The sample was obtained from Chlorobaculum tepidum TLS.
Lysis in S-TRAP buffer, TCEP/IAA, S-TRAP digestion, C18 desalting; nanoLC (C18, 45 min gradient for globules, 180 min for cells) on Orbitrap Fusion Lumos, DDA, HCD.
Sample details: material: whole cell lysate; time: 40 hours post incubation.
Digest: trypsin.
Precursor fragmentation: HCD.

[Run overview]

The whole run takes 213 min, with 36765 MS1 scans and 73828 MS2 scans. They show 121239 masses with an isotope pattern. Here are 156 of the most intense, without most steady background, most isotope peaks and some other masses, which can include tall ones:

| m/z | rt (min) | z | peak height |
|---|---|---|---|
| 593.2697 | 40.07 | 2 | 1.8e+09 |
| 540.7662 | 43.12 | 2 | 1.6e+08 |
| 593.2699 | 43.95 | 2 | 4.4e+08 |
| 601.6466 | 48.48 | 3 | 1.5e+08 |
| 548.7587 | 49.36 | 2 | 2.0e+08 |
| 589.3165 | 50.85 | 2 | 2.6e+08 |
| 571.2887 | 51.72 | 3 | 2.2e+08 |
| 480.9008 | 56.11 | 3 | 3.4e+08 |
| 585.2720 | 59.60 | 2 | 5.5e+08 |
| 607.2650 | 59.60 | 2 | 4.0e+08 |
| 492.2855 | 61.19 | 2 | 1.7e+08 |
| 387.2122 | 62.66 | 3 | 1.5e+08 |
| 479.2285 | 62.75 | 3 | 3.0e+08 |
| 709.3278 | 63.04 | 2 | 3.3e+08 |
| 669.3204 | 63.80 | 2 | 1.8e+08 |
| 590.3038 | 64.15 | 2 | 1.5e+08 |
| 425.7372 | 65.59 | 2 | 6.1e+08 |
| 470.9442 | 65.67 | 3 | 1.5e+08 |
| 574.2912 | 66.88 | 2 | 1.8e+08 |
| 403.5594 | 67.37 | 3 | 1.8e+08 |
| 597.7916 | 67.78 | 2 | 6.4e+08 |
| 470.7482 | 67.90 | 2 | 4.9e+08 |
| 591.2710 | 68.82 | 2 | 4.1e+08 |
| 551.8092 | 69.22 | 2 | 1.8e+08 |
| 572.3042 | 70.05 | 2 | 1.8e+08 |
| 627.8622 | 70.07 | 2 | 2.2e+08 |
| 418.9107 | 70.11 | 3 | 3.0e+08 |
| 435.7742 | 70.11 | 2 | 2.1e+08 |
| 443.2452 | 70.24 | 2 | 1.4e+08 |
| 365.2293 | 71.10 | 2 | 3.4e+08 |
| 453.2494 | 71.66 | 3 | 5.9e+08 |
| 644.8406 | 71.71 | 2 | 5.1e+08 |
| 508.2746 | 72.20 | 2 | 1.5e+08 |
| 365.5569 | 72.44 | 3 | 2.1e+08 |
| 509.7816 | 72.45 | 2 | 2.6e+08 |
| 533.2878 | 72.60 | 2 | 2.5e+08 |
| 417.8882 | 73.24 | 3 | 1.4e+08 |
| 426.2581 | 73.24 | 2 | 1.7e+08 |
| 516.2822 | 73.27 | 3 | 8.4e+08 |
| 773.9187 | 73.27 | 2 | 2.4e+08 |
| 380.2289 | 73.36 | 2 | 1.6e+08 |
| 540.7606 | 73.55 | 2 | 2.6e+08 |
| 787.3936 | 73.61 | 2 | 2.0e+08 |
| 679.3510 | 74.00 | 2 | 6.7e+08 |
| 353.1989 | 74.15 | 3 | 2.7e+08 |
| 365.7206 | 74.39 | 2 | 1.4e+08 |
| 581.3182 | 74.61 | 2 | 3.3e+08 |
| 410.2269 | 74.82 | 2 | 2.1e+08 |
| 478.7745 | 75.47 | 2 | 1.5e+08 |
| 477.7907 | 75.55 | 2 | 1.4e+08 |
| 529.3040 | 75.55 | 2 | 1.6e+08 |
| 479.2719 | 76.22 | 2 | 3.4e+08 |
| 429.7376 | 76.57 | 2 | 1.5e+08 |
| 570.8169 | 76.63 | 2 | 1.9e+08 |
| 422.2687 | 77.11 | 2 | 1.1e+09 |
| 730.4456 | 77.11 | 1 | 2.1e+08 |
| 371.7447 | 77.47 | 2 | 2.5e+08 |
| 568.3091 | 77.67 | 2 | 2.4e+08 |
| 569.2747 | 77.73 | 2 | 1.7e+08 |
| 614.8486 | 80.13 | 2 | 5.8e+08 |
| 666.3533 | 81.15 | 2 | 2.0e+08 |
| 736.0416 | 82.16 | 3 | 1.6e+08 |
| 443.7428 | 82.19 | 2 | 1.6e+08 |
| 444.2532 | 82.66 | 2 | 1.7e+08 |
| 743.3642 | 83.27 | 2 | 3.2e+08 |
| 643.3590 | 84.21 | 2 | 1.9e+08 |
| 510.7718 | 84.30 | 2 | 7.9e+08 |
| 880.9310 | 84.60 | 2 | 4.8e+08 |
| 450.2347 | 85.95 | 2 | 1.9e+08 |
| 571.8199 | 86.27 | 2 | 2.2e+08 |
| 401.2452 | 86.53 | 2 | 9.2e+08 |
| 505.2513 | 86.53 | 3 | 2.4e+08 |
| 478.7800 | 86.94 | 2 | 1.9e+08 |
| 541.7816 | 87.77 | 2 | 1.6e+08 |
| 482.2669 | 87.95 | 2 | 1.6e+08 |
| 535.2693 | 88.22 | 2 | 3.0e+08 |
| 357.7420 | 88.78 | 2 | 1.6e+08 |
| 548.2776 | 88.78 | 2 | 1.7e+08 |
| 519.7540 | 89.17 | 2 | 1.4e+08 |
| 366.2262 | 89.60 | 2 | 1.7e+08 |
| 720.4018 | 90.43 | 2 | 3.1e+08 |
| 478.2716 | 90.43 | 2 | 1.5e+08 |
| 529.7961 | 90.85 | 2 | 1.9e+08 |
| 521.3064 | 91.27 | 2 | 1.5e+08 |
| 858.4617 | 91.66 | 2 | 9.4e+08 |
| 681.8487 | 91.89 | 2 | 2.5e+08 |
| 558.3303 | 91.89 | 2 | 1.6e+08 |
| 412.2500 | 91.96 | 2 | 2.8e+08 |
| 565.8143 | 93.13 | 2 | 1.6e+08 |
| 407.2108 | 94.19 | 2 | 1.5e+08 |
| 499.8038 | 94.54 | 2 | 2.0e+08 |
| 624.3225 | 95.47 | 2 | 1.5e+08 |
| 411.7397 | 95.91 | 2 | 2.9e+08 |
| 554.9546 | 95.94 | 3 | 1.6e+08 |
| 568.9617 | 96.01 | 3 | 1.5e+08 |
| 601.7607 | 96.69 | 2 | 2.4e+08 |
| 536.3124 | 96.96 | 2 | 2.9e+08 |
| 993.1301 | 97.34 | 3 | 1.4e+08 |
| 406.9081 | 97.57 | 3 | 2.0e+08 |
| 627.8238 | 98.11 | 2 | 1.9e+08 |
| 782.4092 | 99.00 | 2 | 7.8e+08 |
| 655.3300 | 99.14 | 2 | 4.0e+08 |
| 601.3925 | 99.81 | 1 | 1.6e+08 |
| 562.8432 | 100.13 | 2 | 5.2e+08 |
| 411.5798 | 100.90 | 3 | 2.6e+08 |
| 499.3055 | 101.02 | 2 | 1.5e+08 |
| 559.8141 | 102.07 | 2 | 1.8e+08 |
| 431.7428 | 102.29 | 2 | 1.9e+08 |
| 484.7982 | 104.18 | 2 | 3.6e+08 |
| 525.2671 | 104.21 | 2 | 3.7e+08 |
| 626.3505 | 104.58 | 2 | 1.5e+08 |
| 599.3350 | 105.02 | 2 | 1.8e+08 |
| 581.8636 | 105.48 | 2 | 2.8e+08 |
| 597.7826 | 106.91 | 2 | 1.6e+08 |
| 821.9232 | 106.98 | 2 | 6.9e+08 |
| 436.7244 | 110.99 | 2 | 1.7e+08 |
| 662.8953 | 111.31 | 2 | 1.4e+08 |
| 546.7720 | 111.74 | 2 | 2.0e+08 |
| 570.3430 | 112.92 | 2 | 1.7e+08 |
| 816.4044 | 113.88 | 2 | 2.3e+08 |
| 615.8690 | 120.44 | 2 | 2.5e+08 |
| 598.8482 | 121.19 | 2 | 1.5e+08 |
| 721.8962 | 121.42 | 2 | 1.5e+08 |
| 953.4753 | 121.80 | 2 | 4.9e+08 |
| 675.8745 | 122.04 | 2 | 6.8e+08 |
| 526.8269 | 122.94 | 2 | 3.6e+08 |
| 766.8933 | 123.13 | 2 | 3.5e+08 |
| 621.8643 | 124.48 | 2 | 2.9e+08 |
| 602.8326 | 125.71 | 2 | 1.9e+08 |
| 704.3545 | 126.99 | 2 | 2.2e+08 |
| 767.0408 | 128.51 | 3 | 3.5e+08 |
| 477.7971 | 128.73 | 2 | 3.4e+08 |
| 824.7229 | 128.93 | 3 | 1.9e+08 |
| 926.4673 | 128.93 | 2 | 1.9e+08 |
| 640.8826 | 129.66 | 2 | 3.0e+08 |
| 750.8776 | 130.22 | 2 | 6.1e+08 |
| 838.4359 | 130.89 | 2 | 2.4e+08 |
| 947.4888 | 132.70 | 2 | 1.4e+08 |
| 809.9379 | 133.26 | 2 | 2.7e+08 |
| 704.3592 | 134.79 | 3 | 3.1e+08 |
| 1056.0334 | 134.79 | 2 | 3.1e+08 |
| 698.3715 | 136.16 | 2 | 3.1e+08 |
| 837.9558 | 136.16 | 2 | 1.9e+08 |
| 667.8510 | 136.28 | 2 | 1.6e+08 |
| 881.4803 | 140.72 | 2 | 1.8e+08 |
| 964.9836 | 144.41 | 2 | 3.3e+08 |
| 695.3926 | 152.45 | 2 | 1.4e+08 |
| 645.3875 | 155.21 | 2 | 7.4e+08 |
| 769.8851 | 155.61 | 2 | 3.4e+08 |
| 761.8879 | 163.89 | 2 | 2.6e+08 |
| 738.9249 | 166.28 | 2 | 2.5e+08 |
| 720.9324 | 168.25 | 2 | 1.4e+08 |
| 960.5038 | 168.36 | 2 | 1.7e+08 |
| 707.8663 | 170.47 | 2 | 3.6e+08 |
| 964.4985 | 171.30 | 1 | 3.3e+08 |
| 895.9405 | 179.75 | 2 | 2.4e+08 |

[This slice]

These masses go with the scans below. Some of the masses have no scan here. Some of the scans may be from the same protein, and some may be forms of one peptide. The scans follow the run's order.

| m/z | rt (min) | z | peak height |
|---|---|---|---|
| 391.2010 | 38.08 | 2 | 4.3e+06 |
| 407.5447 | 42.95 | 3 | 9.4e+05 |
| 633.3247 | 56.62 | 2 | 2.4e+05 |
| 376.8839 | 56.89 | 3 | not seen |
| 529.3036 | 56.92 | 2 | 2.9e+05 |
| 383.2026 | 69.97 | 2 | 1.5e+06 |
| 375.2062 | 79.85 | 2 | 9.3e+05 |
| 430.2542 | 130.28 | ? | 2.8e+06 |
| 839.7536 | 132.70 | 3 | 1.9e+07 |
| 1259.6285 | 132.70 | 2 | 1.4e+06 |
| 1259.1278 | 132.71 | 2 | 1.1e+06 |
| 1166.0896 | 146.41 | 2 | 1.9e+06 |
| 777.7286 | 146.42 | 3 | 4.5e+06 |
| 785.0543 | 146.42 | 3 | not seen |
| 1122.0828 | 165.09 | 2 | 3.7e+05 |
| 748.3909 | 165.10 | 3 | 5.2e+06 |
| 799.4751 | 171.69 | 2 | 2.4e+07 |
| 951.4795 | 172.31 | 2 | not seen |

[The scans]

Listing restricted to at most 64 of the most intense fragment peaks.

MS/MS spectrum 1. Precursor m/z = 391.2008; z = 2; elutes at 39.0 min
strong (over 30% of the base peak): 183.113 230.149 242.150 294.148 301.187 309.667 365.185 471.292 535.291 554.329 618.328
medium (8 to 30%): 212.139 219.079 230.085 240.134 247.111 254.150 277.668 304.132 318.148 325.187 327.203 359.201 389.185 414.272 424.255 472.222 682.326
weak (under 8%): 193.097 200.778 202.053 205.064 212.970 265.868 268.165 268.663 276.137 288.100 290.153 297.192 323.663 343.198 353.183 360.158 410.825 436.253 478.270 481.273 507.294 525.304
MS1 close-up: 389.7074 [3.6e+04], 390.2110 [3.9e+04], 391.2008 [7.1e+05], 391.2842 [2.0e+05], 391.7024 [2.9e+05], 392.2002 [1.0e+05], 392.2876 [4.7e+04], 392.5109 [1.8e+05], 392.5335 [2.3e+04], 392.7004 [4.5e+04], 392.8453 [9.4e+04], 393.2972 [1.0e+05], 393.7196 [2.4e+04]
Interpretation: VM(+15.99)GLAM(+15.99)K
Estimated confidence: high, 99%
Fragment matches: 183.11 b2-CH4SO, 230.15 y2-CH4SO, 240.13 b3-CH4SO, 242.15 internal-GLA, 247.11 b2, 276.14 a3, 294.15 y2, 301.19 y3-CH4SO, 304.13 b3, 318.15 internal-M(+15.99)GL, 359.20 p-CH4SO++, 365.19 y3, 389.19 internal-M(+15.99)GLA, 414.27 y4-CH4SO, 424.26 b5-CH4SO, 471.29 y5-CH4SO, 478.27 y4, 535.29 y5, 618.33 y6-CH4SO, 682.33 y6

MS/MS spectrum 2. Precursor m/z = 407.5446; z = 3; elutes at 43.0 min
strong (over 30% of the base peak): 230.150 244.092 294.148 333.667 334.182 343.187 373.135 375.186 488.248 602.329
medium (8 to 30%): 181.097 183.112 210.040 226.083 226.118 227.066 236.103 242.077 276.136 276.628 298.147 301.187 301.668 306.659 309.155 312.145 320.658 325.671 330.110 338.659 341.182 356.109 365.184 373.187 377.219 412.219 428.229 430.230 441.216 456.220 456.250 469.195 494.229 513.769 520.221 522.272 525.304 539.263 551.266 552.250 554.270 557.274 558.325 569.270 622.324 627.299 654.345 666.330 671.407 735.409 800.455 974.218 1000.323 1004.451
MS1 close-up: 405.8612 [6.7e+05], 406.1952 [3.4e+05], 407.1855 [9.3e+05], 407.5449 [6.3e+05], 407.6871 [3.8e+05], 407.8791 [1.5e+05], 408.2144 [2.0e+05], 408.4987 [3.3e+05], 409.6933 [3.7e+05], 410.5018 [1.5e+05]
Interpretation: IDQELKEAM(+15.99)K
Estimated confidence: fairly high, 90%
Fragment matches: 230.15 y2-CH4SO, 276.14 y2-H2O, 294.15 y2, 301.19 y3-CH4SO, 365.18 y3, 430.23 y4-CH4SO, 469.20 b4-NH3, 488.25 y8-NH3++, 494.23 y4, 522.27 y9-CH4SO++, 554.27 y9++, 558.33 y5-CH4SO, 622.32 y5, 671.41 y6-CH4SO, 735.41 y6, 800.46 y7-CH4SO

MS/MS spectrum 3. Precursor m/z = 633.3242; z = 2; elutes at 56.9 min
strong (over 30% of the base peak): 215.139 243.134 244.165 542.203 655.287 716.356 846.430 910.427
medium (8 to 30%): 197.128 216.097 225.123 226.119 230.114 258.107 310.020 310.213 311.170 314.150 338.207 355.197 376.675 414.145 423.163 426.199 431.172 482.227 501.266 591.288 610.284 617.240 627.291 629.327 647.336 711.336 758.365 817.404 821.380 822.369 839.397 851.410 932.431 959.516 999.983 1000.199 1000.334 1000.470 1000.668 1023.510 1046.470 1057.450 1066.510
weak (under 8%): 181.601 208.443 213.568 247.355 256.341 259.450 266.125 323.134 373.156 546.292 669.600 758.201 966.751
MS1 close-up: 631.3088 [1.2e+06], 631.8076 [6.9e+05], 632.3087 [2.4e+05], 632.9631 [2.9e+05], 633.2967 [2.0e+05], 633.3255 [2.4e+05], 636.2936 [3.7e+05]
Interpretation: EIIAQTGATSM(+15.99)K
Estimated confidence: high, 99%
Fragment matches: 215.14 a2, 225.12 b2-H2O, 230.11 internal-TGA, 243.13 b2, 338.21 b3-H2O, 482.23 y4, 546.29 y6-CH4SO, 610.28 y6, 647.34 y7-CH4SO, 711.34 y7, 821.38 y8-H2O, 822.37 y8-NH3, 839.40 y8, 846.43 y9-CH4SO, 910.43 y9, 959.52 y10-CH4SO, 1023.51 y10
Likely interfering peptide: M(+15.99)EHQIPVNDTSQEQPK [z=3] - 244.17 y2, 414.15 b3, 501.27 y4, 542.20 b4, 629.33 y5, 655.29 b5, 716.36 y6, 817.40 y7, 851.41 b7, 932.43 y8, 1046.47 y9

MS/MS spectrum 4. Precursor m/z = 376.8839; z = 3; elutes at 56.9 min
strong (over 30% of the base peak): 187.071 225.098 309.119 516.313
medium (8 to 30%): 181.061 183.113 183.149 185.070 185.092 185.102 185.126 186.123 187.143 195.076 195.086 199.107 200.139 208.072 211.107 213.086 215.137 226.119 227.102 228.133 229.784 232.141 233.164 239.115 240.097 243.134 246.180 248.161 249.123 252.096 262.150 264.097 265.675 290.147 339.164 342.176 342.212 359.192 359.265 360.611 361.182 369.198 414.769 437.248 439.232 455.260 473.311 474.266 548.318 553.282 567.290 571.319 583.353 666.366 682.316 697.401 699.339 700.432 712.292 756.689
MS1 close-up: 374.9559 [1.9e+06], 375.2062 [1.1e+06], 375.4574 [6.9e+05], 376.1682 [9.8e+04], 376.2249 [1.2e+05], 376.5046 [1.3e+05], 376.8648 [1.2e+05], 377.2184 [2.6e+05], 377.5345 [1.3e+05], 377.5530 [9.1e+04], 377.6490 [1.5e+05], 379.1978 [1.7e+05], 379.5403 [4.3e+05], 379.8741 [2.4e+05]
Interpretation: ADGGKVQNLVK
Estimated confidence: fairly high, 90%
Fragment matches: 187.07 b2, 246.18 y2, 342.21 y6-NH3++, 359.27 y3, 414.77 y7++, 473.31 y4, 700.43 y6

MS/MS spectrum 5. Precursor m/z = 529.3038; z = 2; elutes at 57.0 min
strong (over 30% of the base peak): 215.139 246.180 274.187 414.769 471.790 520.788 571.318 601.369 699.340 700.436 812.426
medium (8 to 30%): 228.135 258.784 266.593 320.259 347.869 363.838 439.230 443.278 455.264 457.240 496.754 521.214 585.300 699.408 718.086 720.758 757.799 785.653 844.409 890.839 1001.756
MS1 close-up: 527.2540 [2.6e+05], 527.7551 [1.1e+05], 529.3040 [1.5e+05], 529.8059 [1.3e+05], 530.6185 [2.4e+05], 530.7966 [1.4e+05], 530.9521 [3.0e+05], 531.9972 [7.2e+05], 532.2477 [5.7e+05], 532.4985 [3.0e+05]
Against scan 4, this peptide measures about 71.04 Da lighter. The peaks in common include scan 4's y2, y6 and y7++.
Interpretation: DGGKVQNLVK
Estimated confidence: high, 99%
Fragment matches: 228.14 internal-VQ, 246.18 y2, 414.77 y7++, 439.23 b5-H2O, 443.28 y8++, 455.26 internal-VQNL, 457.24 b5, 471.79 y9++, 520.79 p-NH3++, 585.30 b6, 601.37 y5, 699.34 b7, 700.44 y6, 812.43 b8

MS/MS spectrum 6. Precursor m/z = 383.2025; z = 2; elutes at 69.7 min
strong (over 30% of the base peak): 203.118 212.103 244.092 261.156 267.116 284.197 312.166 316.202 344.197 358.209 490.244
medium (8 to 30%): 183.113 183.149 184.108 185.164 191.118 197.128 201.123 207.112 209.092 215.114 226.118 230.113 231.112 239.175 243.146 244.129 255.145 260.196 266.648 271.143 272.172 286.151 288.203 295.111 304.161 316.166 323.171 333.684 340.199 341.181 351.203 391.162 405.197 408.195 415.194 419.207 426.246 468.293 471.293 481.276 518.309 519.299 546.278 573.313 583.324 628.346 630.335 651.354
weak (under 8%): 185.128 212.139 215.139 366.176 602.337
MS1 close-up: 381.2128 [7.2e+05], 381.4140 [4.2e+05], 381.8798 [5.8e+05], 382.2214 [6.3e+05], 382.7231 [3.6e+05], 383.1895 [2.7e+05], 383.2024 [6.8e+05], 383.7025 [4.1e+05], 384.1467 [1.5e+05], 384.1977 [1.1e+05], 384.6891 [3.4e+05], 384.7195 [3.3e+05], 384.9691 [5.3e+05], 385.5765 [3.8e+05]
Interpretation: VMGLAM(+15.99)K
Estimated confidence: low, 40%
Lower-ranked matches: VM(+15.99)GLAMK (very low, 15%)
Fragment matches for the first candidate: 203.12 a2, 231.11 b2, 351.20 p-CH4SO++, 471.29 y5-CH4SO, 602.34 y6-CH4SO

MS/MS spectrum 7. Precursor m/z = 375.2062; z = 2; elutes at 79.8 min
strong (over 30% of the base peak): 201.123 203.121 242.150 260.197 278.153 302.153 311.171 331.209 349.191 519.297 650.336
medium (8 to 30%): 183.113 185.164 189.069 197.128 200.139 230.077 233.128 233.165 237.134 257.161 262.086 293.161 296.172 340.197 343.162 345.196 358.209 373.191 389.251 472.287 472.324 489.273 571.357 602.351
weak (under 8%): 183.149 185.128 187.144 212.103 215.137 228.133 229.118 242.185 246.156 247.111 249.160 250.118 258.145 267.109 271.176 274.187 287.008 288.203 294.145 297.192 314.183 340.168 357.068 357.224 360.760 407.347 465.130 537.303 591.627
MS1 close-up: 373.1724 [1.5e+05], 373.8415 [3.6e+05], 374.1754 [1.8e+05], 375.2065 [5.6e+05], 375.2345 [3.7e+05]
Interpretation: VMGLAMK
Estimated confidence: fairly high, 90%
Fragment matches: 203.12 a2, 242.15 internal-GLA, 278.15 y2, 302.15 internal-MGL, 349.19 y3, 373.19 internal-MGLA, 519.30 y5, 650.34 y6

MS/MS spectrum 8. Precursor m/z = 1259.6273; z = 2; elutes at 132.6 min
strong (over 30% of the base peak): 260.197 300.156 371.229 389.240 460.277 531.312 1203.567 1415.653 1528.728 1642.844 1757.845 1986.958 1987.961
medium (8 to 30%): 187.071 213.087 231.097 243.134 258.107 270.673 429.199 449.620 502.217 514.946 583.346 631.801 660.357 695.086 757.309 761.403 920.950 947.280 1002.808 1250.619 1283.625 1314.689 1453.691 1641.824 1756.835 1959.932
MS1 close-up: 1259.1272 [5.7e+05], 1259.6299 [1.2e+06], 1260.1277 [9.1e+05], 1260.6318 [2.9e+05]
Interpretation: DAIEQFTAGNRPDLVETEAAELK via the M+1 peak
Estimated confidence: high, 99%
Fragment matches: 187.07 b2, 213.09 internal-PD, 231.10 internal-ET, 243.13 internal-IE, 258.11 internal-EQ, 260.20 y2, 300.16 b3, 371.23 y3-H2O, 389.24 y3, 429.20 b4, 460.28 y4, 531.31 y5, 660.36 y6, 761.40 y7, 920.95 b17-NH3++, 1203.57 b11, 1250.62 p-NH3++, 1314.69 y12, 1415.65 b13, 1528.73 b14, 1641.82 y15, 1756.84 b16, 1757.85 b16 13C, 1986.96 b18, 1987.96 b18 13C

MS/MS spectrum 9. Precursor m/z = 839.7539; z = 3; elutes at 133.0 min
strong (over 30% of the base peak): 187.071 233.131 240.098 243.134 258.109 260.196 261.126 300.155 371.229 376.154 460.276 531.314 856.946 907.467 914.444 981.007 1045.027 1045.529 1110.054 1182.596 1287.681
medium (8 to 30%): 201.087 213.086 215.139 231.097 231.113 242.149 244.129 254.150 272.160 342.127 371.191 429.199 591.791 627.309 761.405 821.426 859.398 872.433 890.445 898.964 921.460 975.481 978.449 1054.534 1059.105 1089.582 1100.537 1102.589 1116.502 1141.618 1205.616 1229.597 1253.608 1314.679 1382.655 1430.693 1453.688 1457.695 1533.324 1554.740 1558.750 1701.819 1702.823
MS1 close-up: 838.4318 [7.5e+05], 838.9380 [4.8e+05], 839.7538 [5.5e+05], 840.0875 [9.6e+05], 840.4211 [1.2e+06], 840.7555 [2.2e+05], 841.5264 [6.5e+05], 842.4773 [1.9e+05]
Interpretation: DAIEQFTAGNRPDLVETEAAELK
Estimated confidence: high, 99%
Fragment matches: 187.07 b2, 201.09 internal-EA, 213.09 internal-PD, 215.14 internal-IE-CO, 231.10 internal-ET, 240.10 internal-EQ-H2O, 243.13 internal-IE, 258.11 internal-EQ, 260.20 y2, 272.16 a3, 300.16 b3, 371.19 internal-IEQ, 371.23 y3-H2O, 429.20 b4, 460.28 y4, 531.31 y5, 761.41 y7, 821.43 y15++, 856.95 y16++, 872.43 y8-H2O, 890.45 y8, 907.47 y17++, 981.01 y18++, 1045.03 y19++, 1045.53 y19++ 13C, 1102.59 y10, 1314.68 y12

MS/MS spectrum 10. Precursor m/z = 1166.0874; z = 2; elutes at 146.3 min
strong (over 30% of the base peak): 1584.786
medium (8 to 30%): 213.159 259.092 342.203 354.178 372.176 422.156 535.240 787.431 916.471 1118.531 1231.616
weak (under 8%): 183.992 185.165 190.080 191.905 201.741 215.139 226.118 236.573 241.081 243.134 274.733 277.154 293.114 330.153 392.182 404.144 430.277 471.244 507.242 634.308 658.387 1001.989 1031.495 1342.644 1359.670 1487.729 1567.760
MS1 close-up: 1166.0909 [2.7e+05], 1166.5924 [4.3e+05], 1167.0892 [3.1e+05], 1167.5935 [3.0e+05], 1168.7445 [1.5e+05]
Interpretation: VLEEYLPQQLSDEEVEAAIR
Estimated confidence: high, 99%
Fragment matches: 185.17 a2, 213.16 b2, 215.14 internal-LE-CO, 226.12 internal-PQ, 241.08 internal-EE-H2O, 243.13 internal-LE, 259.09 internal-EE, 277.15 internal-YL, 293.11 internal-EY, 342.20 b3, 354.18 internal-PQQ, 372.18 internal-LEE, 404.14 internal-EEY-H2O, 422.16 internal-EEY, 430.28 y4, 471.24 b4, 535.24 internal-LEEY, 634.31 b5, 658.39 y6, 787.43 y7, 916.47 y8, 1031.50 y9, 1118.53 y10, 1231.62 y11, 1342.64 y12-NH3, 1359.67 y12, 1487.73 y13, 1567.76 y14-NH3, 1584.79 y14

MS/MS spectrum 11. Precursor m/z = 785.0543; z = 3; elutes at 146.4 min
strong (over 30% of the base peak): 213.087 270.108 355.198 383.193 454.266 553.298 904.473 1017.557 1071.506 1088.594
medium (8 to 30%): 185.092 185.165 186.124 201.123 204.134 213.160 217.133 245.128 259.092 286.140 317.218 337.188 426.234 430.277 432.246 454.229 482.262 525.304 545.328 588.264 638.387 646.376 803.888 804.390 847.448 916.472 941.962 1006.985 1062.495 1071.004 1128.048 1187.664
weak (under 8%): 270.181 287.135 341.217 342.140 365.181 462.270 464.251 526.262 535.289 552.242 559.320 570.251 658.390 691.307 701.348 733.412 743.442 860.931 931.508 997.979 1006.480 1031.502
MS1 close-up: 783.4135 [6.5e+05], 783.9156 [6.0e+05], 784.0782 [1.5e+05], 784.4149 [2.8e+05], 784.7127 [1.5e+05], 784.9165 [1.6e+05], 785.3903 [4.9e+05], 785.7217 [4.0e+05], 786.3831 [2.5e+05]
Interpretation: VLEEYLPQQLSDEEVEAAIR + a sodium ion in place of a proton (+21.982 Da) (site open)
Estimated confidence: low, 40%
Fragment matches: 185.17 a2, 213.16 b2, 430.28 y4, 559.32 y5, 658.39 y6, 803.89 y14++, 804.39 y14++ 13C, 916.47 y8, 941.96 y16++, 1006.48 y17++, 1062.50 y18-NH3++, 1071.00 y18++, 1071.51 y18++ 13C

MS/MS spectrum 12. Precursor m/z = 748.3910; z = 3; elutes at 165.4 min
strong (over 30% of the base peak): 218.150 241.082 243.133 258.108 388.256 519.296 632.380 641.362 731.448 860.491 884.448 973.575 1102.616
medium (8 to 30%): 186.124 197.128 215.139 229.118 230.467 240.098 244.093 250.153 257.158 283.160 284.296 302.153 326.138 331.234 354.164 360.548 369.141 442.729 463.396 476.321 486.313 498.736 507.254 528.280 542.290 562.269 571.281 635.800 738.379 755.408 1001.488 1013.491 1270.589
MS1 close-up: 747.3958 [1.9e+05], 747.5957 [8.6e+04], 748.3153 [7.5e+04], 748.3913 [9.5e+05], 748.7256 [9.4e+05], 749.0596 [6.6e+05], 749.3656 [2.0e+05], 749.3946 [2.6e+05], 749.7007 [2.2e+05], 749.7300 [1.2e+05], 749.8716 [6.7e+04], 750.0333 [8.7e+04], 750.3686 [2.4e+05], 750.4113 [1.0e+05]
Interpretation: VGGKGELNEEQELEVLMGLAK
Estimated confidence: high, 99%
Fragment matches: 186.12 a3, 215.14 internal-EL-CO, 218.15 y2, 229.12 internal-EV, 240.10 internal-EQ-H2O, 243.13 internal-EL, 244.09 internal-NE, 258.11 internal-EQ, 302.15 internal-LMG, 331.23 y3, 388.26 y4, 442.73 b9++, 498.74 b10-NH3++, 507.25 b10++, 519.30 y5, 528.28 b6, 562.27 b11-H2O++, 571.28 b11++, 632.38 y6, 635.80 b12++, 641.36 b7, 731.45 y7, 738.38 b8-NH3, 755.41 b8, 860.49 y8, 884.45 b9, 973.58 y9, 1013.49 b10, 1102.62 y10, 1270.59 b12

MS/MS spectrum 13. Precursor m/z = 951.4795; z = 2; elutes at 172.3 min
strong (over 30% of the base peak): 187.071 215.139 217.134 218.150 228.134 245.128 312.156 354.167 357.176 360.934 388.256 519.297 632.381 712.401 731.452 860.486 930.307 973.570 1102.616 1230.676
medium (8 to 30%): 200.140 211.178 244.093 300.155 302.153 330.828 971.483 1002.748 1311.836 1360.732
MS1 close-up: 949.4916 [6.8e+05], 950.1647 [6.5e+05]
Relative to scan 12, this peptide measures about 341.21 Da lighter. Shared peaks include that scan's y2, y4, y5, y6, y7, y8, y9 and y10. Shifted by that mass: scan 12's b6 to 187.07 (b2 here), b7 to 300.16 (b3 here).
Interpretation: GELNEEQELEVLMGLAK
Estimated confidence: high, 99%
Fragment matches: 187.07 b2, 200.14 y2-H2O, 218.15 y2, 228.13 internal-LN, 244.09 internal-NE, 300.16 b3, 302.15 internal-LMG, 357.18 internal-ELN, 388.26 y4, 519.30 y5, 632.38 y6, 731.45 y7, 860.49 y8, 973.57 y9, 1102.62 y10, 1230.68 y11

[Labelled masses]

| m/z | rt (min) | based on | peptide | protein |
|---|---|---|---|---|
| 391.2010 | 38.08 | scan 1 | VM(+15.99)GLAM(+15.99)K | GatB/Yqey family protein (Q8KES5) |
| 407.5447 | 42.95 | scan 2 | IDQELKEAM(+15.99)K | GatB/Yqey family protein (Q8KES5) |
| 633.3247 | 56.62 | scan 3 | EIIAQTGATSM(+15.99)K | GatB/Yqey family protein (Q8KES5) |
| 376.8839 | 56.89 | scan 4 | ADGGKVQNLVK | GatB/Yqey family protein (Q8KES5) |
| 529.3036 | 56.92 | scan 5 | DGGKVQNLVK | GatB/Yqey family protein (Q8KES5) |
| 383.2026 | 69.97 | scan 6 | VMGLAM(+15.99)K (only a guess) | GatB/Yqey family protein (Q8KES5), if the peptide is right |
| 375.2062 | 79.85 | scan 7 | VMGLAMK | GatB/Yqey family protein (Q8KES5) |
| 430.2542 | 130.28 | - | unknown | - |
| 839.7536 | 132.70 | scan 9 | DAIEQFTAGNRPDLVETEAAELK | GatB/Yqey family protein (Q8KES5) |
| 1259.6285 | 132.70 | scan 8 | DAIEQFTAGNRPDLVETEAAELK via the M+1 peak | GatB/Yqey family protein (Q8KES5) |
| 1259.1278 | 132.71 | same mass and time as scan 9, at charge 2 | DAIEQFTAGNRPDLVETEAAELK | GatB/Yqey family protein (Q8KES5) |
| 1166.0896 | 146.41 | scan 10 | VLEEYLPQQLSDEEVEAAIR | GatB/Yqey family protein (Q8KES5) |
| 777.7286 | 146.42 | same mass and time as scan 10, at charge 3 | VLEEYLPQQLSDEEVEAAIR | GatB/Yqey family protein (Q8KES5) |
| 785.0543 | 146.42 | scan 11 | VLEEYLPQQLSDEEVEAAIR with a sodium ion in place of a proton (+21.982 Da) (unlocalised) (only a guess) | GatB/Yqey family protein (Q8KES5), if the peptide is right |
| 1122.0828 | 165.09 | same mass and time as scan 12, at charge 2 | VGGKGELNEEQELEVLMGLAK | GatB/Yqey family protein (Q8KES5) |
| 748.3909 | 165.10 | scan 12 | VGGKGELNEEQELEVLMGLAK | GatB/Yqey family protein (Q8KES5) |
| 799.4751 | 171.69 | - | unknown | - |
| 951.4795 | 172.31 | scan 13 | GELNEEQELEVLMGLAK | GatB/Yqey family protein (Q8KES5) |

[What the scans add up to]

- Scans 1, 2, 3, 4, 5, 7, 8, 9, 10, 12 and 13: 9 peptides of GatB/Yqey family protein (CT0607, Q8KES5). These scans cover residues 7-16, 42-62, 66-120, 125-131 and 137-147 of its 152 residues. Scans 6 and 11 may belong here too.